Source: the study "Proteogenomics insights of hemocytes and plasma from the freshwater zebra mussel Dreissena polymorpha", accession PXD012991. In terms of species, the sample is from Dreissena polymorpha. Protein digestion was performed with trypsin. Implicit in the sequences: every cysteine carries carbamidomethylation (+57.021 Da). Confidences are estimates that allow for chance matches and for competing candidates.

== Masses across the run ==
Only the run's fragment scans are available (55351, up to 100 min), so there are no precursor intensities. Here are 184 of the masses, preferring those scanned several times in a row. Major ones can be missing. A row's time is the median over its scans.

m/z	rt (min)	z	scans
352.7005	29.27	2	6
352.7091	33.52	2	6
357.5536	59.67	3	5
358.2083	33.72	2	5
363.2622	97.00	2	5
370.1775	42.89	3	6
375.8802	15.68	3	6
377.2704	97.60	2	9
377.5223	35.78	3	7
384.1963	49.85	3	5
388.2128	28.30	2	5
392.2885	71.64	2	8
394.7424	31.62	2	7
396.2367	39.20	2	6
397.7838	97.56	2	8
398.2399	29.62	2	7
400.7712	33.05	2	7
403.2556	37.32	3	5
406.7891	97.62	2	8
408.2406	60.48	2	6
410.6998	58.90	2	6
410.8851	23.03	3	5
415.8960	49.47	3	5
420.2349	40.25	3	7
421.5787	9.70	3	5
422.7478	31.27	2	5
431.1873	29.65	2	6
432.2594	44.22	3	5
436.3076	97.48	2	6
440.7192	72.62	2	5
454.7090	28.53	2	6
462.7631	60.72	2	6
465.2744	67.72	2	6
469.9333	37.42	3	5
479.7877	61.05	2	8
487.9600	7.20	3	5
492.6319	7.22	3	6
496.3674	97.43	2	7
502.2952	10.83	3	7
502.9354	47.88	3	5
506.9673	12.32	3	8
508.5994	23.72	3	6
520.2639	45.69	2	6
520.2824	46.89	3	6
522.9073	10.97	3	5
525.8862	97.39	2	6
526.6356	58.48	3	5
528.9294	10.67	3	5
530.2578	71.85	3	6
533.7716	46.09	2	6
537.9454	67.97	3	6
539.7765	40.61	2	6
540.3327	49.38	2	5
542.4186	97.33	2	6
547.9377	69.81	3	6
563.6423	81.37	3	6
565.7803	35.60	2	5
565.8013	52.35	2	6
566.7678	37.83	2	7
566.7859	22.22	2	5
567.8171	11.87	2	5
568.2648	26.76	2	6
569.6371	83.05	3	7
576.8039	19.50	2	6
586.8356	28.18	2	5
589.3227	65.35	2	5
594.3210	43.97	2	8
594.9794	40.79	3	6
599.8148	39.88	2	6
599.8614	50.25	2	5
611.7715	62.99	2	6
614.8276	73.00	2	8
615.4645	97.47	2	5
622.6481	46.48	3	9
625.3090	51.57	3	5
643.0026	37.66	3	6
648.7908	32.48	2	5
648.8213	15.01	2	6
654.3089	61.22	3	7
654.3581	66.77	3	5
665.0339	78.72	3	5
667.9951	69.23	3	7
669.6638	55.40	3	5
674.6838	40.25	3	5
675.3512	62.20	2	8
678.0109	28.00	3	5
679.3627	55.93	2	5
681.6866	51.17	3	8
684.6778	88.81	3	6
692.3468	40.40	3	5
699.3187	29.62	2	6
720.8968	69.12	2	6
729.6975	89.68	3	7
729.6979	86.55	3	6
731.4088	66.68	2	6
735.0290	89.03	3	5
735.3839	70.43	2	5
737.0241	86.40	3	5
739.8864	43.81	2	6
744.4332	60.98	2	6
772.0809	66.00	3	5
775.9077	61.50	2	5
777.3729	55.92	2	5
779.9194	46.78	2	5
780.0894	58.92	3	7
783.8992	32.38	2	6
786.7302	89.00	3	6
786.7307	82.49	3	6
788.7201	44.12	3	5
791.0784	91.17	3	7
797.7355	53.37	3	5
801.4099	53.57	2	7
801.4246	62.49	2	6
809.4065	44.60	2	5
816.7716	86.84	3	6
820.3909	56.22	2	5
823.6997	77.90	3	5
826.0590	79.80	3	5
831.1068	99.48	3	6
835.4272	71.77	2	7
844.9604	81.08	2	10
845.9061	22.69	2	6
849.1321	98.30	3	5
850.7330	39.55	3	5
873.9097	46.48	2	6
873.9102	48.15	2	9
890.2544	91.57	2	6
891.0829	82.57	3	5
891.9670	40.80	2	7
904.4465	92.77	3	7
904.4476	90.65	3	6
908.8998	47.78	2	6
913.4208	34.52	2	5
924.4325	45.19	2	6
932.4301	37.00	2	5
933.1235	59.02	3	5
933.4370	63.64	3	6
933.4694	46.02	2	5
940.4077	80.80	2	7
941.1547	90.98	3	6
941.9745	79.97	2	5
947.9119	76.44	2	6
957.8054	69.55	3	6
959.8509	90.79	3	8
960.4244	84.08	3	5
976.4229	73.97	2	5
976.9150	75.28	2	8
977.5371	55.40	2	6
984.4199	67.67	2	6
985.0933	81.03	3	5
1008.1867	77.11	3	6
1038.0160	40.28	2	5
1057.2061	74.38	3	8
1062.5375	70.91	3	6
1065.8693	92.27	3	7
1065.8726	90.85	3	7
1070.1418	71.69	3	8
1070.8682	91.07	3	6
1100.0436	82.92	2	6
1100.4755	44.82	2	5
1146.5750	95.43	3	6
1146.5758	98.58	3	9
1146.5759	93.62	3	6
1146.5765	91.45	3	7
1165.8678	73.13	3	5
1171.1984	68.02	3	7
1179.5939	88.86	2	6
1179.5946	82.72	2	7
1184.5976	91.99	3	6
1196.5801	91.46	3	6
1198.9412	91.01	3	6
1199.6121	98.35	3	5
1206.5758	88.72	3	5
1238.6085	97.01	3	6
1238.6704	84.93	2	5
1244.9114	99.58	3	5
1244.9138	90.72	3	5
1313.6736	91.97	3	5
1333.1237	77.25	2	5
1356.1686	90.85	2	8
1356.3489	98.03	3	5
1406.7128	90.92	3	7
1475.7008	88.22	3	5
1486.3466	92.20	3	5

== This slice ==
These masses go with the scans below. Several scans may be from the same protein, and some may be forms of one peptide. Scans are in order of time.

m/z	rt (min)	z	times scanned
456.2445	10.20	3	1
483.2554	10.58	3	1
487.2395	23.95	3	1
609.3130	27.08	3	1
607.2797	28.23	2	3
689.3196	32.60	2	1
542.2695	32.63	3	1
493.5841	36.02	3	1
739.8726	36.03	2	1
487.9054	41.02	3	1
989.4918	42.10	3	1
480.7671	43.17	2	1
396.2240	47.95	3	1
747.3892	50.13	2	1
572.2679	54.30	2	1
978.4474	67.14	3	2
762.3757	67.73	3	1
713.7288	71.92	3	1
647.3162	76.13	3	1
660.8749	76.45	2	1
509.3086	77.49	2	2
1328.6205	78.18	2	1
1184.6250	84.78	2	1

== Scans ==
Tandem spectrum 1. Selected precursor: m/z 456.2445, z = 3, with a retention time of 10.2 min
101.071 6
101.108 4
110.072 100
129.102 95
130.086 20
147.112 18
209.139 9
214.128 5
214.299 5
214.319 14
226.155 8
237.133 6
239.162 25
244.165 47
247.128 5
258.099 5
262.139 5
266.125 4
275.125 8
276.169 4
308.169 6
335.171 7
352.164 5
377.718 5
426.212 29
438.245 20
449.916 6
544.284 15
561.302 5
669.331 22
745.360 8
Peak identities: {"immonium H": 110.072, "y1-H2O": 129.102, "y2": 244.165, "y1-NH3": 130.086, "y4": 438.245, "y1": 147.112, "b5": 544.284, "y2-H2O": 226.155, "b8": 745.360, "LGH internal": 308.169, "y5 2+": 276.169, "immonium K": 101.108}
Best candidate: RVSSNSGGALGHPK, very likely, 90%
Protein: Zinc finger CHCC-type domain-containing protein (DPMN_035591, A0A9D4M7U7)

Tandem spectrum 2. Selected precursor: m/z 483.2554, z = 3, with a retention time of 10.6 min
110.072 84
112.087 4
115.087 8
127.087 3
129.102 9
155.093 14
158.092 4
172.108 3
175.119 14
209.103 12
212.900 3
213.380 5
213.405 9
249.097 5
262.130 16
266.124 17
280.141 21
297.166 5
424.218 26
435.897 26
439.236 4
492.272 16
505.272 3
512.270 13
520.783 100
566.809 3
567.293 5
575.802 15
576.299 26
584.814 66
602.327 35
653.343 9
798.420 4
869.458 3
Peak identities: {"y11 2+": 520.783, "immonium H": 110.072, "y12 2+": 584.814, "y6": 602.327, "y13 3+": 435.897, "y12-NH3 2+": 576.299, "b3": 280.141, "HQ internal": 266.124, "b3-H2O": 262.130, "y10 2+": 492.272, "y12-H2O 2+": 575.802, "y1": 175.119, "y11-NH3 2+": 512.270, "AH internal": 209.103, "y13 2+": 653.343, "a2": 115.087, "immonium R-NH3": 112.087, "y8-NH3": 798.420, "y1-NH3": 158.092, "y9-NH3": 869.458, "y5": 505.272}
Best candidate: AAHQGPAGRPSSVGR, near certain, 99%
Protein: NAD(P)H oxidase (H2O2-forming) (DPMN_117365, A0A9D4KQH8)

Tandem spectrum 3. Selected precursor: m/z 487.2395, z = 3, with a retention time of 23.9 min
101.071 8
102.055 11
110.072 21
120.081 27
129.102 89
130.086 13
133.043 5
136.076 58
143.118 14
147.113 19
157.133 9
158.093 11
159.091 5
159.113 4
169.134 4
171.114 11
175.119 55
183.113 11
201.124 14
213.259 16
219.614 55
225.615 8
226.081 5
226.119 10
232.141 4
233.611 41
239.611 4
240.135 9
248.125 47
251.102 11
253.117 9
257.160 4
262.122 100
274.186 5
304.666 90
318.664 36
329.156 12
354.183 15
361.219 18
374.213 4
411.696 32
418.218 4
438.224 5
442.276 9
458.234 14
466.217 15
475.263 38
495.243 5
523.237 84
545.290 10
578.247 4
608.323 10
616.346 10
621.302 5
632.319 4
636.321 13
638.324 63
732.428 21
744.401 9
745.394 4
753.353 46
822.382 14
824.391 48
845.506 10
Peak identities: {"b5 2+": 262.122, "b5": 523.237, "y5": 638.324, "immonium Y": 136.076, "y1": 175.119, "y7": 824.391, "y6": 753.353, "b4 2+": 233.611, "y4": 475.263, "b6 2+": 318.664, "b8 2+": 411.696, "immonium H": 110.072, "y3": 361.219, "b4": 466.217, "b7 2+": 354.183, "b8": 822.382, "y4-NH3": 458.234, "GL-CO internal": 143.118, "b6": 636.321, "b3": 329.156, "y1-NH3": 158.093, "GL internal": 171.114, "a6": 608.323, "b5-H2O 2+": 253.117, "a4": 438.224, "y2": 274.186, "y5-NH3": 621.302, "a5": 495.243, "y2-NH3": 257.160}
Best candidate: GRDHGLADYNSVR, near certain, 99%
Protein: NAD(P)H oxidase (H2O2-forming) (DPMN_117365, A0A9D4KQH8)

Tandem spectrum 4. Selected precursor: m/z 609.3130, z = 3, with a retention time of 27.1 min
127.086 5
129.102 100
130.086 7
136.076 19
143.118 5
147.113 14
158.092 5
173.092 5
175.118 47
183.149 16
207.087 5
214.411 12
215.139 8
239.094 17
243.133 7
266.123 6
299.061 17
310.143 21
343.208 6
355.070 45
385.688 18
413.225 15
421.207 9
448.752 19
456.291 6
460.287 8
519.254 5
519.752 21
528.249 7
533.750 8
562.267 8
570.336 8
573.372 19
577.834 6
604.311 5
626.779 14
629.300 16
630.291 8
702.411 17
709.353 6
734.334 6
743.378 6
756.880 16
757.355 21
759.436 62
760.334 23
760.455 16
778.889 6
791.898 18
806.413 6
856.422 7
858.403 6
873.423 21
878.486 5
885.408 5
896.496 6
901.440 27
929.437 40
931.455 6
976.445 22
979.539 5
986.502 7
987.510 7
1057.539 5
Peak identities: {"y7": 759.436, "y1": 175.118, "b8": 929.437, "a8": 901.440, "b6": 757.355, "y5": 573.372, "y8 2+": 448.752, "y14 2+": 791.898, "y6": 702.411, "b11 2+": 626.779, "a2": 215.139, "y4": 460.287, "b9 2+": 533.750, "b10 2+": 562.267, "b2": 243.133, "y15 2+": 856.422, "AHG internal": 266.123, "b7": 858.403, "y8": 896.496, "y8-H2O": 878.486, "y1-NH3": 158.092}
Best candidate: LENERDTAHGELITAR via the M+1 peak, near certain, 99%
Protein: CAP-Gly domain-containing protein (DPMN_007146, A0A9D4MVN1)

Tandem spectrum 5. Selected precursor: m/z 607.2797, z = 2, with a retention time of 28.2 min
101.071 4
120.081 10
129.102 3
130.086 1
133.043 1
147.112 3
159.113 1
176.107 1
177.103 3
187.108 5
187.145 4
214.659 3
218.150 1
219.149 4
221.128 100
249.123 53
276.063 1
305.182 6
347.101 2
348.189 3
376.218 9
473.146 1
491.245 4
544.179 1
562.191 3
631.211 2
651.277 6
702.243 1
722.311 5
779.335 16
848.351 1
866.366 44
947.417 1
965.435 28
Peak identities: {"a2": 221.128, "b2": 249.123, "y9": 866.366, "y10": 965.435, "y8": 779.335, "immonium F": 120.081, "y4": 376.218, "y6": 651.277, "y3": 305.182, "y7": 722.311, "VS internal": 187.108, "y5": 491.245, "y1-H2O": 129.102, "b3": 348.189, "y1": 147.112, "ACD internal": 347.101, "y2": 218.150, "y10-H2O": 947.417, "y9-H2O": 848.351, "CD internal": 276.063, "VS-CO internal": 159.113, "y1-NH3": 130.086, "immonium C(cam)": 133.043}
Best candidate: TFVSGACDASAK, near certain, 99%
Protein: Guanine nucleotide-binding protein subunit beta (DPMN_124226, A0A9D4GV91)

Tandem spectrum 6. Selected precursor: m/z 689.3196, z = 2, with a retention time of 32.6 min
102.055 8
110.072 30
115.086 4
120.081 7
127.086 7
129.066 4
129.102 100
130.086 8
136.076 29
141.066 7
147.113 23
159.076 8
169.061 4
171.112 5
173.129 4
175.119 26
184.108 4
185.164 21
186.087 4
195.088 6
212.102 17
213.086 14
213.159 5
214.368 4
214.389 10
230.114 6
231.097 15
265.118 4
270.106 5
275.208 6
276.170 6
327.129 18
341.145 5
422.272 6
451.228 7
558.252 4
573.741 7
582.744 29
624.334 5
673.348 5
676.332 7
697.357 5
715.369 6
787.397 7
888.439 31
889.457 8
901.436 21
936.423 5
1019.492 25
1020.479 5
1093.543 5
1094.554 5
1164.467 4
Peak identities: {"y1-H2O": 129.102, "y7": 888.439, "immonium Y": 136.076, "y8": 1019.492, "y1": 147.113, "b3-H2O": 212.102, "y1-NH3": 130.086, "immonium E": 102.055, "y6": 787.397, "immonium F": 120.081, "y3": 422.272, "b3": 230.114, "y2": 275.208, "y5": 624.334, "b4-H2O": 341.145, "b2": 129.066}
Best candidate: AGTEMTYSDFKK, near certain, 99%
Protein: NAD(P)H oxidase (H2O2-forming) (DPMN_117365, A0A9D4KQH8)

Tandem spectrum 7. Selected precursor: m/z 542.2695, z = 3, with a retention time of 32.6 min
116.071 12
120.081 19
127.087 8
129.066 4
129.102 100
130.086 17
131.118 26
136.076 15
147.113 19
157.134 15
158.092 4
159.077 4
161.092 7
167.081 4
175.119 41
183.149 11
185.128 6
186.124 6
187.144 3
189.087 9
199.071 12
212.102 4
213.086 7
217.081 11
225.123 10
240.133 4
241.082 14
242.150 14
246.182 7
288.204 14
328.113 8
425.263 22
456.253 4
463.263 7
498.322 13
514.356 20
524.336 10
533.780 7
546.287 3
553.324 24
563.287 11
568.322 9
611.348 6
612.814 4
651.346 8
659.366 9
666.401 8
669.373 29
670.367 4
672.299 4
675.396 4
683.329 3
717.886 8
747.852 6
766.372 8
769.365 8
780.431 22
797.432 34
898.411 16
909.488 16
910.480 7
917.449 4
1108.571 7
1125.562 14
Peak identities: {"y1": 175.119, "y4": 553.324, "y3": 425.263, "y7": 909.488, "y9": 1125.562, "b2": 242.150, "y2": 288.204, "y9 2+": 563.287, "b2-NH3": 225.123, "y5": 666.401, "y12-NH3 2+": 747.852, "y1-NH3": 158.092, "y11-H2O 2+": 683.329}
Best candidate: LQEESEENIQHLR, near certain, 99%
Protein: CAP-Gly domain-containing protein (DPMN_007146, A0A9D4MVN1)

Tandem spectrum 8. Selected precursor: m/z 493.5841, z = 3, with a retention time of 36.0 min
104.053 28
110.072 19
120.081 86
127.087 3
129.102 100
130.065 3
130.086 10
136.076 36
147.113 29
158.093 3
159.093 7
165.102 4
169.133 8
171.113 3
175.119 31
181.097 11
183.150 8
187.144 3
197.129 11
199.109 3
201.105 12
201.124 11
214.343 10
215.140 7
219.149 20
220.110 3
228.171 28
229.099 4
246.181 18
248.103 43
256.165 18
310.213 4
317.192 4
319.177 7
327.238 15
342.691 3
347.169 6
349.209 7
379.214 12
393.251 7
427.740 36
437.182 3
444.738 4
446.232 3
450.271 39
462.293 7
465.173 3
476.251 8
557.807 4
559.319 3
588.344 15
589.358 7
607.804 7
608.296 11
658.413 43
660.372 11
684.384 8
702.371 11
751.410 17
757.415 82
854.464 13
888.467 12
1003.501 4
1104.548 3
Peak identities: {"immonium F": 120.081, "immonium Y": 136.076, "y1": 175.119, "a2": 219.149, "immonium H": 110.072, "y6": 751.410, "y5": 588.344, "y7": 888.467, "y10-NH3 2+": 608.296, "b4": 476.251, "y10-H2O 2+": 607.804, "y7 2+": 444.738, "y8": 1003.501, "y9": 1104.548, "y1-NH3": 158.093}
Best candidate: VFQTDHYAQTIR, near certain, 99%
Protein: NAD(P)H oxidase (H2O2-forming) (DPMN_117365, A0A9D4KQH8)

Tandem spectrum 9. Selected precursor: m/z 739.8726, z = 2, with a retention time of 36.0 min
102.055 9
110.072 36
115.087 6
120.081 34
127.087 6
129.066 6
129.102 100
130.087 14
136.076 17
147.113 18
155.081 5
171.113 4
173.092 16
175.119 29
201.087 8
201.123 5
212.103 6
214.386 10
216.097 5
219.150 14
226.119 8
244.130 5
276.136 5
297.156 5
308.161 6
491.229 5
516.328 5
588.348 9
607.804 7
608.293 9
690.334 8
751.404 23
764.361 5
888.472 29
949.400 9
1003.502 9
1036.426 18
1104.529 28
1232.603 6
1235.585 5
Same neutral mass as scan 8, in a different charge state and at about the same time. Shared peaks include that scan's y1, y5, y6, y7, y8 and y9.
Peak identities: {"immonium H": 110.072, "immonium F": 120.081, "y1": 175.119, "y7": 888.472, "y9": 1104.529, "y6": 751.404, "immonium Y": 136.076, "a2": 219.150, "y8": 1003.502, "y5": 588.348, "y10-NH3 2+": 608.293, "y11 2+": 690.334, "y10-H2O 2+": 607.804, "y10": 1232.603, "FQ internal": 276.136}
Best candidate: VFQTDHYAQTIR, near certain, 99%
Protein: NAD(P)H oxidase (H2O2-forming) (DPMN_117365, A0A9D4KQH8)

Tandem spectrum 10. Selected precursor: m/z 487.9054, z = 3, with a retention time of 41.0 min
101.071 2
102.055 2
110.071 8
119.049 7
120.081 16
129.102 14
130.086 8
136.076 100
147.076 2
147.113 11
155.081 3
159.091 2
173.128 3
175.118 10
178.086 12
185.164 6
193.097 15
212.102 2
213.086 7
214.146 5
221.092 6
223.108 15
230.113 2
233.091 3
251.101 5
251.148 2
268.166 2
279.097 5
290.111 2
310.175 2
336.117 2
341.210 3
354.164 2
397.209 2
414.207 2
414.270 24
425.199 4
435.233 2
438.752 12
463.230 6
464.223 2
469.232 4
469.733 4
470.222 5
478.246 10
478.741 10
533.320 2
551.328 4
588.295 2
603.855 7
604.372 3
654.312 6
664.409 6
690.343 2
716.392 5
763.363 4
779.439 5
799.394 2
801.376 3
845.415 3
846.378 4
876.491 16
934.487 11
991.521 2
Peak identities: {"immonium Y": 136.076, "y4": 414.270, "y8": 876.491, "a2": 223.108, "GY-CO internal": 193.097, "y1-H2O": 129.102, "y8 2+": 438.752, "y1": 147.113, "immonium H": 110.071, "y1-NH3": 130.086, "DP internal": 213.086, "PDIH internal": 463.230, "GY internal": 221.092, "y6": 664.409, "y7": 779.439, "b2": 251.101, "YD internal": 279.097, "y5": 551.328, "PG internal": 155.081, "b2-H2O": 233.091, "y9": 991.521, "IH internal": 251.148, "b3-H2O": 290.111, "GYD internal": 336.117, "PGI internal": 268.166}
Best candidate: YSGYDPDIHPGIK, near certain, 99%
Protein: NAD(P)H oxidase (H2O2-forming) (DPMN_117365, A0A9D4KQH8)

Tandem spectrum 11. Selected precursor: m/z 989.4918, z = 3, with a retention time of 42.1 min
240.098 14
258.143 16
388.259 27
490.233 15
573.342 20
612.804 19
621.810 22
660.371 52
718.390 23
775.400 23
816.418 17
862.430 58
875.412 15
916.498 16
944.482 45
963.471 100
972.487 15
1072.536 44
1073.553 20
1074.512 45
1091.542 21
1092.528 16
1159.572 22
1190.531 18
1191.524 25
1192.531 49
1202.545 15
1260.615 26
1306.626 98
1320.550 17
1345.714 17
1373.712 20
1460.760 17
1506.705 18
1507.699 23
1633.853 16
Peak identities: {"y9": 963.471, "y12": 1306.626, "y8": 862.430, "y6": 660.371, "b8": 944.482, "y10-NH3": 1074.512, "b9": 1072.536, "y3": 388.259, "b11": 1260.615, "y7": 775.400, "b11-H2O 2+": 621.810, "b10": 1159.572, "y10": 1091.542, "b12": 1373.712, "y5": 573.342, "a12": 1345.714, "b7": 816.418, "b13": 1460.760, "y2-NH3": 258.143, "y11-NH3": 1202.545}
Best candidate: LRTETSQQQSTISSLSQQTSDSGQLQK, near certain, 99%
Protein: CAP-Gly domain-containing protein (DPMN_007146, A0A9D4MVN1)

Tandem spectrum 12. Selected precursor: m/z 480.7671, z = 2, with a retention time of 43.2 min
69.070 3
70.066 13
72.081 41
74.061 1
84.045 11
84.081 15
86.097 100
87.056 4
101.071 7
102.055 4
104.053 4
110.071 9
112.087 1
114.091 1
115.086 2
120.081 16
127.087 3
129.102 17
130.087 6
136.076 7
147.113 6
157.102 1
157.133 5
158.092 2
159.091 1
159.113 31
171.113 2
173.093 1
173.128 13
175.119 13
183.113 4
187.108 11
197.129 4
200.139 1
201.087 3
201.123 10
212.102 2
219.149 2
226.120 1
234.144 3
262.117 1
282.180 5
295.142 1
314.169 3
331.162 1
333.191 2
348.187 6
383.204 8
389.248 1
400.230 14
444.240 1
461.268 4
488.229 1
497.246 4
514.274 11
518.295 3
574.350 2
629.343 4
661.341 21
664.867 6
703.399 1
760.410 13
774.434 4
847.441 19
Peak identities: {"immonium L/I": 86.097, "immonium V": 72.081, "SV-CO internal": 159.113, "y5": 661.341, "y7": 847.441, "immonium F": 120.081, "y3": 400.230, "immonium P": 70.066, "a2": 173.128, "y1": 175.119, "y6": 760.410, "SV internal": 187.108, "immonium Q-NH3": 84.045, "y4": 514.274, "b2": 201.123, "y3-NH3": 383.204, "immonium Q": 101.071, "b3-H2O": 282.180, "immonium N": 87.056, "y4-NH3": 497.246, "b2-H2O": 183.113, "y1-NH3": 158.092, "NP internal": 212.102, "FN internal": 262.117, "immonium R-NH3": 112.087, "PQ internal": 226.120}
Best candidate: ISVFNPQR, near certain, 99%
Protein: NAD(P)H oxidase (H2O2-forming) (DPMN_117365, A0A9D4KQH8)

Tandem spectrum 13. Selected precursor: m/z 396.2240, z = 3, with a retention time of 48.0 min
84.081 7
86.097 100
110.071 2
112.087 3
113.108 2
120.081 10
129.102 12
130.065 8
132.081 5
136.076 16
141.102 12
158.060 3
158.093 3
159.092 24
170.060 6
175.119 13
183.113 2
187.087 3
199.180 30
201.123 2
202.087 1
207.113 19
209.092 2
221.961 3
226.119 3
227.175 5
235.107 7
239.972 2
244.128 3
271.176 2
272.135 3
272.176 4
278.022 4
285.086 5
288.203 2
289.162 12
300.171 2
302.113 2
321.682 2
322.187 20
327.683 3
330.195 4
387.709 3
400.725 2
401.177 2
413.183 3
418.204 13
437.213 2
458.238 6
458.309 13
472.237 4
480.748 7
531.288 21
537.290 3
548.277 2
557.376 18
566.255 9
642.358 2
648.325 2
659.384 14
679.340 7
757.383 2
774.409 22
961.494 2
Peak identities: {"immonium L/I": 86.097, "a2": 199.180, "immonium W": 159.092, "y6": 774.409, "y4": 531.288, "y5": 659.384, "y3": 418.204, "y1": 175.119, "y2": 289.162, "immonium K-NH3": 84.081, "y7 2+": 480.748, "b2": 227.175, "LW-CO internal": 272.176, "y5 2+": 330.195, "y7-NH3 2+": 472.237, "DK internal": 244.128, "y1-NH3": 158.093, "y8 2+": 537.290, "y6 2+": 387.709, "y2-NH3": 272.135, "immonium R-NH3": 112.087, "y5-NH3 2+": 321.682, "LW internal": 300.171, "y6-NH3": 757.383, "WD internal": 302.113, "y5-NH3": 642.358, "y3-NH3": 401.177}
Best candidate: ILWDKIENR, near certain, 99%
Protein: Protein kinase C (DPMN_041170, A0A9D4HTP5)

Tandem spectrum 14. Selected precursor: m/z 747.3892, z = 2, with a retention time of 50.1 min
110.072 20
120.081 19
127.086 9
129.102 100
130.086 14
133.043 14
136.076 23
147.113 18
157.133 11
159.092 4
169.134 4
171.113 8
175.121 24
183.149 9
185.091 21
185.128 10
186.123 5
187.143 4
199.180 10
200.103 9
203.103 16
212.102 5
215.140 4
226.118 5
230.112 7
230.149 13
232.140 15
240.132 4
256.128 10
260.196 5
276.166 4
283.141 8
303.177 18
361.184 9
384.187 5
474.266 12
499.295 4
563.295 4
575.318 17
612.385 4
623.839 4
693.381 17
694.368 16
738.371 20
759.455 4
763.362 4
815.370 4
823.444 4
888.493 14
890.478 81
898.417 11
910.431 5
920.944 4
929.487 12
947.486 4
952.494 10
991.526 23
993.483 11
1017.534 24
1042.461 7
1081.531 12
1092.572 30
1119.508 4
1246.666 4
Peak identities: {"y8": 890.478, "y10": 1092.572, "y1": 175.121, "y9": 991.526, "b2-H2O": 185.091, "b2": 203.103, "b3-H2O": 256.128, "b4-H2O": 384.187, "y2": 276.166}
Best candidate: TTAQTTPVSSLMTR, very likely, 90%
Protein: CAP-Gly domain-containing protein (DPMN_007146, A0A9D4MVN1)

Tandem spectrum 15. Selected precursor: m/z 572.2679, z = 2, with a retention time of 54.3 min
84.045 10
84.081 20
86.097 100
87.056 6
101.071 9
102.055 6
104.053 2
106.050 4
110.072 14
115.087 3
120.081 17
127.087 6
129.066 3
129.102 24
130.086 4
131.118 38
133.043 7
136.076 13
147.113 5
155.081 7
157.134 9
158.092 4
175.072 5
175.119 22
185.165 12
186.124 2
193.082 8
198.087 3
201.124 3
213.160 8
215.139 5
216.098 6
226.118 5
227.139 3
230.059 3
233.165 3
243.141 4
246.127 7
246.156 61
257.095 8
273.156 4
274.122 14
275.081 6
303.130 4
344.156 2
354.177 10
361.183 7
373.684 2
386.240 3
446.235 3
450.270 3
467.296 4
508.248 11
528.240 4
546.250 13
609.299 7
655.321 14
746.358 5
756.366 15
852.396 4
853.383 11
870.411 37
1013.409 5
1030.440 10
Peak identities: {"immonium L/I": 86.097, "y2": 246.156, "y7": 870.411, "y1": 175.119, "immonium F": 120.081, "y6": 756.366, "b2": 274.122, "y5": 655.321, "y7-NH3": 853.383, "y4": 508.248, "y8": 1030.440, "a2": 246.127, "immonium C(cam)": 133.043, "y3": 361.183, "immonium N": 87.056, "NT internal": 216.098, "CN internal": 275.081, "y8-NH3": 1013.409, "y7-H2O": 852.396, "y1-NH3": 158.092, "NT-H2O internal": 198.087, "y3-NH3": 344.156}
Best candidate: LCNTFFDAR, near certain, 99%
Protein: NAD(P)H oxidase (H2O2-forming) (DPMN_117365, A0A9D4KQH8)

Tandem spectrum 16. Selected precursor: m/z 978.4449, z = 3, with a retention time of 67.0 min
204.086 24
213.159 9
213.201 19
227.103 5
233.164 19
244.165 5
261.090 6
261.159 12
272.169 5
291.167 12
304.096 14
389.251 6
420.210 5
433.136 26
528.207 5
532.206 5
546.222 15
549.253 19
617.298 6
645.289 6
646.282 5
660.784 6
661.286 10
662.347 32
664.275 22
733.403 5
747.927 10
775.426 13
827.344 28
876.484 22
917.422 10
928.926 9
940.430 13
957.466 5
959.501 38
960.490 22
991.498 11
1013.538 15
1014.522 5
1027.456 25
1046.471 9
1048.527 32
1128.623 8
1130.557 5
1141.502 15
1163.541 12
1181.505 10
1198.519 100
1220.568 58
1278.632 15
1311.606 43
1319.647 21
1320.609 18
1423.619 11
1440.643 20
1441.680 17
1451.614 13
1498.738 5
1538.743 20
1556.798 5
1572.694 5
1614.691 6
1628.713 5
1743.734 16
Peak identities: {"y12": 1220.568, "y10": 1048.527, "y6": 662.347, "y8": 876.484, "y13": 1319.647, "a2": 233.164, "b12": 1451.614, "y7": 775.426, "y11": 1163.541, "b2": 261.159, "y9": 991.498, "a12": 1423.619, "y17 2+": 928.926, "b13": 1614.691, "b11 2+": 660.784, "y3": 389.251}
Best candidate: IFEEGDTREENMYVGDGDTLGSELTR, near certain, 99%
Protein: NAD(P)H oxidase (H2O2-forming) (DPMN_117365, A0A9D4KQH8)

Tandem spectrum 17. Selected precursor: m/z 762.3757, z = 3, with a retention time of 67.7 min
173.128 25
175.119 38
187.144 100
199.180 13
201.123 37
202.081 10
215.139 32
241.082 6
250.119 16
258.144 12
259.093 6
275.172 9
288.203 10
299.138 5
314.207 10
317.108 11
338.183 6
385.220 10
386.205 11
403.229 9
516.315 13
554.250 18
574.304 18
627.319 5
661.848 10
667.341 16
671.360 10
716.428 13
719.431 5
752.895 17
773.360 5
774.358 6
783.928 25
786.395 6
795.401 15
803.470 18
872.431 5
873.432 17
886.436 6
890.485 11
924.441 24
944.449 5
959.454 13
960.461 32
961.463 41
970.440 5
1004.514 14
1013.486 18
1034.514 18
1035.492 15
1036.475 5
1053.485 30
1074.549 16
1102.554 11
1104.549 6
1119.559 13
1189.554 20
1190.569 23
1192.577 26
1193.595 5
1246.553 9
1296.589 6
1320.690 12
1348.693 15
Peak identities: {"b2": 201.123, "b9": 1053.485, "a2": 173.128, "b8": 924.441, "y7": 803.470, "b5": 554.250, "b6": 667.341, "b7": 795.401, "y4": 516.315, "y10": 1119.559, "y6": 716.428, "y2-NH3": 258.144, "y3-NH3": 386.205, "y8": 890.485, "DNS internal": 317.108, "y3-H2O": 385.220, "SLL internal": 314.207, "y2": 275.172, "y3": 403.229, "b3": 338.183}
Best candidate: SLHTDLQEEIDNSSSLLQQK, very likely, 90%
Protein: CAP-Gly domain-containing protein (DPMN_007146, A0A9D4MVN1)

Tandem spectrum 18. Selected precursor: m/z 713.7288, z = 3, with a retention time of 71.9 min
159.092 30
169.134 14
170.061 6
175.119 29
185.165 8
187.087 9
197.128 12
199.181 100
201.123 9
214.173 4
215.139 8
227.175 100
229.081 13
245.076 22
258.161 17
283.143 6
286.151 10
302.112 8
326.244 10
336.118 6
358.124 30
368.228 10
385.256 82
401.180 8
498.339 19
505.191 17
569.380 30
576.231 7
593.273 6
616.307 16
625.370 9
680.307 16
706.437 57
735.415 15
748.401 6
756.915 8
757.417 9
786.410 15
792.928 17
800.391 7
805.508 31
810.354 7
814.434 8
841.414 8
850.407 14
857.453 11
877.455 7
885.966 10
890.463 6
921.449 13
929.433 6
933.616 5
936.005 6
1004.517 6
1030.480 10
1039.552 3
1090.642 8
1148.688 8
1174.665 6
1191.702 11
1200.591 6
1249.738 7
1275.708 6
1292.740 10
Peak identities: {"b2": 227.175, "a2": 199.181, "y3": 385.256, "y6": 706.437, "y7": 805.508, "immonium W": 159.092, "y5": 569.380, "y1": 175.119, "y4": 498.339, "y10": 1191.702, "y3-NH3": 368.228, "y11": 1292.740, "b3": 326.244, "NK[Carbamyl] internal": 286.151, "y13 2+ isotope": 757.417, "y9": 1090.642, "y14 2+": 814.434, "WD internal": 302.112, "VWD internal": 401.180, "y13 2+": 756.915, "y11-NH3": 1275.708, "DGY internal": 336.118, "y13-NH3 2+": 748.401, "y10-NH3": 1174.665}
Best candidate: LIVWDGYTTNK[Carbamyl]VHAIPLR, likely, 70% or something else, long shot, 30%
Protein: Guanine nucleotide-binding protein subunit beta (DPMN_124226, A0A9D4GV91), if the peptide is right

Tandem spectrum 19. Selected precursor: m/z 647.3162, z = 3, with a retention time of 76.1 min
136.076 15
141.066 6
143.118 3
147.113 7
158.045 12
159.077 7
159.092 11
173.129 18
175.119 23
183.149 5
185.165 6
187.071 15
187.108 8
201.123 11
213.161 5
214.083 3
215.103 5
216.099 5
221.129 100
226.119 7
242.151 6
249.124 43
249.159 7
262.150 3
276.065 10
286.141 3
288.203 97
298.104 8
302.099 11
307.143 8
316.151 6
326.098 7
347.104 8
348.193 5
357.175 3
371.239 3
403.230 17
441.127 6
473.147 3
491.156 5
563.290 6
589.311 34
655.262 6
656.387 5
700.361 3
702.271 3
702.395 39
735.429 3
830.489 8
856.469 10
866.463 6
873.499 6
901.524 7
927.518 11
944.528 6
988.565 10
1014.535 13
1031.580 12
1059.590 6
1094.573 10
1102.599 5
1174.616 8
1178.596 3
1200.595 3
Relative to scan 5, this peptide measures about 726.38 Da heavier. Shared peaks include scan 5's b2 and b3. Shifted by that mass: scan 5's y1 to 873.499 (y6 here), y2 to 944.528 (y7 here), y4 to 1102.599 (y9 here).
Peak identities: {"a2": 221.129, "y2": 288.203, "b2": 249.124, "y5": 702.395, "y4": 589.311, "y1": 175.119, "y3": 403.230, "DA internal": 187.071, "y8-NH3": 1014.535, "immonium W": 159.092, "y7-NH3": 927.518, "CD internal": 276.065, "y6-NH3": 856.469, "VS internal": 187.108, "ACD internal": 347.104, "AS internal": 159.077, "b6": 563.290, "y6": 873.499, "AS-H2O internal": 141.066, "y7": 944.528, "b3": 348.193, "SGA internal": 216.099, "y9": 1102.599, "y10-NH3": 1200.595}
Best candidate: TFVSGACDASAK[Carbamyl]LWDIR, very likely, 90%
Protein: Guanine nucleotide-binding protein subunit beta (DPMN_124226, A0A9D4GV91)

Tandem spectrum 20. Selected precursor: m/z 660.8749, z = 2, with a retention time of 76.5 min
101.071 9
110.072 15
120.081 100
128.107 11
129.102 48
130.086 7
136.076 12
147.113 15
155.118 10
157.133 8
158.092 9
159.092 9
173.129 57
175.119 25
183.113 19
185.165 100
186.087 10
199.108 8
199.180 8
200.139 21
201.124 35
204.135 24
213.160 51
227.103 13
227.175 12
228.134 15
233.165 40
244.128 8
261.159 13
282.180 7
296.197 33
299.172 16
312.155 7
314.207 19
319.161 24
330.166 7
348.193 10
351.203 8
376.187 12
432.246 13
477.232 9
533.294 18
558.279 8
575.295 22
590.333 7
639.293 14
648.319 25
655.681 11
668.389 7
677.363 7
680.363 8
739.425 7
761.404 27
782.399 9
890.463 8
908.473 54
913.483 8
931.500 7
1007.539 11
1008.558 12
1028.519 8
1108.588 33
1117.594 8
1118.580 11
Peak identities: {"a2": 185.165, "immonium F": 120.081, "VT-CO internal": 173.129, "y8": 908.473, "b2": 213.160, "y1-H2O": 129.102, "FL-CO internal": 233.165, "VT internal": 201.124, "b3-H2O": 296.197, "y10": 1108.588, "y7": 761.404, "y6": 648.319, "y3": 319.161, "y2": 204.135, "VT-H2O internal": 183.113, "b3": 314.207, "y5": 533.294, "y1": 147.113, "FL internal": 261.159, "y4": 432.246, "FLD internal": 376.187, "y9": 1007.539, "TVF internal": 348.193, "FLDT internal": 477.232, "y8-H2O": 890.463, "LDT-H2O internal": 312.155, "LDT internal": 330.166, "y1-NH3": 130.086}
Best candidate: IVTVFLDTIDGK, near certain, 99%
Protein: NAD(P)H oxidase (H2O2-forming) (DPMN_117365, A0A9D4KQH8)

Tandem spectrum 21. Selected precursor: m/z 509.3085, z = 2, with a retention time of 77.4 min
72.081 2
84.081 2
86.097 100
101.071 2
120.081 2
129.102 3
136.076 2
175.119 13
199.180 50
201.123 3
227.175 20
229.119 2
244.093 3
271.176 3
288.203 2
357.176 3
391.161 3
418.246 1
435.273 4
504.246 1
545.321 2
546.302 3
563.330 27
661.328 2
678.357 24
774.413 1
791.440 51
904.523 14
Peak identities: {"immonium L/I": 86.097, "y6": 791.440, "a2": 199.180, "y4": 563.330, "y5": 678.357, "b2": 227.175, "y7": 904.523, "y1": 175.119, "y3": 435.273, "LDQ internal": 357.176, "DQ internal": 244.093, "y4-NH3": 546.302, "y2-NH3": 271.176, "LD-CO internal": 201.123, "DQF internal": 391.161, "y2": 288.203, "immonium Q": 101.071, "LD internal": 229.119, "y4-H2O": 545.321, "y5-NH3": 661.328, "immonium F": 120.081, "y6-NH3": 774.413, "y3-NH3": 418.246, "LDQF internal": 504.246}
Best candidate: ILLDQFLR, near certain, 99%
Protein: NAD(P)H oxidase (H2O2-forming) (DPMN_117365, A0A9D4KQH8)

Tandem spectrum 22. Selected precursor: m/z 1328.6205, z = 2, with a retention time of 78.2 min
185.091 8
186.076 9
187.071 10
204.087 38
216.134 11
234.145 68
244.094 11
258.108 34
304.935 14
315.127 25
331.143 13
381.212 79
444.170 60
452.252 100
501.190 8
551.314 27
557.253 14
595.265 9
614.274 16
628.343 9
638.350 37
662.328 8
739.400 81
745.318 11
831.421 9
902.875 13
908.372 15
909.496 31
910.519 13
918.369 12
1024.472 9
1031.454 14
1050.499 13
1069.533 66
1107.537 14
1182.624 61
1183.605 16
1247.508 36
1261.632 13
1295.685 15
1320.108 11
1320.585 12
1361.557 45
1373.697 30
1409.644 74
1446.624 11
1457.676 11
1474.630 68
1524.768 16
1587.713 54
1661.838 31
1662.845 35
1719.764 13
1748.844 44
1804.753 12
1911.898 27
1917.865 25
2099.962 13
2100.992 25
Peak identities: {"y4": 452.252, "y7": 739.400, "y3": 381.212, "y2": 234.145, "b13": 1474.630, "y10": 1069.533, "y11": 1182.624, "b4": 444.170, "b14": 1587.713, "b12": 1361.557, "y16": 1748.844, "y6": 638.350, "b11": 1247.508, "y15 isotope": 1662.845, "QE internal": 258.108, "y9": 909.496, "y15": 1661.838, "y17": 1911.898, "y5": 551.314, "b17": 1917.865, "b3": 315.127, "y14": 1524.768, "b6": 614.274, "b8": 908.372, "y12": 1295.685, "b5": 557.253, "ICG internal": 331.143, "y19": 2099.962, "b16 2+": 902.875, "y19 2+": 1050.499, "b16": 1804.753, "a13": 1446.624, "DQ internal": 244.094, "prec-NH3 2+": 1320.108, "y2-H2O": 216.134, "b7": 745.318, "b2": 187.071, "y15 2+": 831.421}
Best candidate: ADQEIGMYSHDNIICGITSVAFSK, near certain, 99%
Protein: Guanine nucleotide-binding protein subunit beta (DPMN_124226, A0A9D4GV91)

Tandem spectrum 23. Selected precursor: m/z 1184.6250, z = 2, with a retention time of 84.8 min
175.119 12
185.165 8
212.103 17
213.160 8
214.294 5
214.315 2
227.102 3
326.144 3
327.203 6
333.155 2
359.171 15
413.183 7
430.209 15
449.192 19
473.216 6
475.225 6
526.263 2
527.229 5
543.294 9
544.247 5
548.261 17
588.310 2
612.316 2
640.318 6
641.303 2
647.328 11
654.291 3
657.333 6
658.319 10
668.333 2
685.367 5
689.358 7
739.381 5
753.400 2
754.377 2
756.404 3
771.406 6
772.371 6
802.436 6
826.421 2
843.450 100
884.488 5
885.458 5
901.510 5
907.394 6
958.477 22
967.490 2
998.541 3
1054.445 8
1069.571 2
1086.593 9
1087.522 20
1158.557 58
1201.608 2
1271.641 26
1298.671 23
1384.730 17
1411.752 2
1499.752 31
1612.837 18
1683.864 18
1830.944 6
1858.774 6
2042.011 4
Peak identities: {"y7": 843.450, "y10": 1158.557, "y13": 1499.752, "y11": 1271.641, "y8": 958.477, "y9": 1087.522, "y3": 449.192, "y14": 1612.837, "y15": 1683.864, "y4": 548.261, "NP internal": 212.103, "y12": 1384.730, "PNFA internal": 430.209, "PNF internal": 359.171, "y1": 175.119, "y5": 647.328, "PNFAID internal": 658.319, "PNFAI internal": 543.294, "b2": 213.160, "a2": 185.165, "NPNF internal": 473.216, "y16": 1830.944, "b3": 327.203, "b7-NH3": 739.381, "b6": 685.367, "b7": 756.404, "NPN internal": 326.144, "y7-NH3": 826.421, "b9-NH3": 967.490, "NFA internal": 333.155}
Best candidate: LVNPNFAIDLIAEDPVVVCNR, near certain, 99%
Protein: Zinc finger CHCC-type domain-containing protein (DPMN_035591, A0A9D4M7U7)

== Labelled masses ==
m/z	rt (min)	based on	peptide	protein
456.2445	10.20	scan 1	RVSSNSGGALGHPK	Zinc finger CHCC-type domain-containing protein (A0A9D4M7U7)
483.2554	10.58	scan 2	AAHQGPAGRPSSVGR	NAD(P)H oxidase (H2O2-forming) (A0A9D4KQH8)
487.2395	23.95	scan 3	GRDHGLADYNSVR	NAD(P)H oxidase (H2O2-forming) (A0A9D4KQH8)
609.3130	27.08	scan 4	LENERDTAHGELITAR via the M+1 peak	CAP-Gly domain-containing protein (A0A9D4MVN1)
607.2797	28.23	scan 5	TFVSGACDASAK	Guanine nucleotide-binding protein subunit beta (A0A9D4GV91)
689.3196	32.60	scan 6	AGTEMTYSDFKK	NAD(P)H oxidase (H2O2-forming) (A0A9D4KQH8)
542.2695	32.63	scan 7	LQEESEENIQHLR	CAP-Gly domain-containing protein (A0A9D4MVN1)
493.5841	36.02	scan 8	VFQTDHYAQTIR	NAD(P)H oxidase (H2O2-forming) (A0A9D4KQH8)
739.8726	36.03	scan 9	VFQTDHYAQTIR	NAD(P)H oxidase (H2O2-forming) (A0A9D4KQH8)
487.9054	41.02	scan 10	YSGYDPDIHPGIK	NAD(P)H oxidase (H2O2-forming) (A0A9D4KQH8)
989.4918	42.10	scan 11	LRTETSQQQSTISSLSQQTSDSGQLQK	CAP-Gly domain-containing protein (A0A9D4MVN1)
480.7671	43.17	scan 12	ISVFNPQR	NAD(P)H oxidase (H2O2-forming) (A0A9D4KQH8)
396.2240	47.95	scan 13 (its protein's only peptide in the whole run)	ILWDKIENR	Protein kinase C (A0A9D4HTP5) (rests on one peptide)
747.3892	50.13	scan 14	TTAQTTPVSSLMTR	CAP-Gly domain-containing protein (A0A9D4MVN1)
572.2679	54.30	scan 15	LCNTFFDAR	NAD(P)H oxidase (H2O2-forming) (A0A9D4KQH8)
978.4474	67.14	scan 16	IFEEGDTREENMYVGDGDTLGSELTR	NAD(P)H oxidase (H2O2-forming) (A0A9D4KQH8)
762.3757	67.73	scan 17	SLHTDLQEEIDNSSSLLQQK	CAP-Gly domain-containing protein (A0A9D4MVN1)
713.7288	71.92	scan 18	LIVWDGYTTNK[Carbamyl]VHAIPLR (uncertain)	Guanine nucleotide-binding protein subunit beta (A0A9D4GV91), if the peptide is right
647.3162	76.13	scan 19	TFVSGACDASAK[Carbamyl]LWDIR	Guanine nucleotide-binding protein subunit beta (A0A9D4GV91)
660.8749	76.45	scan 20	IVTVFLDTIDGK	NAD(P)H oxidase (H2O2-forming) (A0A9D4KQH8)
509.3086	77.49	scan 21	ILLDQFLR	NAD(P)H oxidase (H2O2-forming) (A0A9D4KQH8)
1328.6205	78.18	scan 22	ADQEIGMYSHDNIICGITSVAFSK	Guanine nucleotide-binding protein subunit beta (A0A9D4GV91)
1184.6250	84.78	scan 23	LVNPNFAIDLIAEDPVVVCNR	Zinc finger CHCC-type domain-containing protein (A0A9D4M7U7)

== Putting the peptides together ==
- Scans 1 and 23: 2 peptides of Zinc finger CHCC-type domain-containing protein (DPMN_035591, A0A9D4M7U7). These scans cover residues 62-82 and 84-97 of its 146 residues.
- Scans 2, 3, 6, 8, 9, 10, 12, 15, 16, 20 and 21: 10 peptides of NAD(P)H oxidase (H2O2-forming) (DPMN_117365, A0A9D4KQH8). These scans cover residues 76-90, 333-345, 391-399, 452-464, 527-534, 696-715, 826-851 and 962-985 of its 1617 residues.
- Scans 4, 7, 11, 14 and 17: 5 peptides of CAP-Gly domain-containing protein (DPMN_007146, A0A9D4MVN1). These scans cover residues 324-337, 455-467, 874-889, 979-1005 and 1117-1136 of its 1564 residues.
- Scans 5, 19 and 22: 3 peptides of Guanine nucleotide-binding protein subunit beta (DPMN_124226, A0A9D4GV91). These scans cover residues 199-215 and 258-281 of its 341 residues. Scan 18 may belong here too.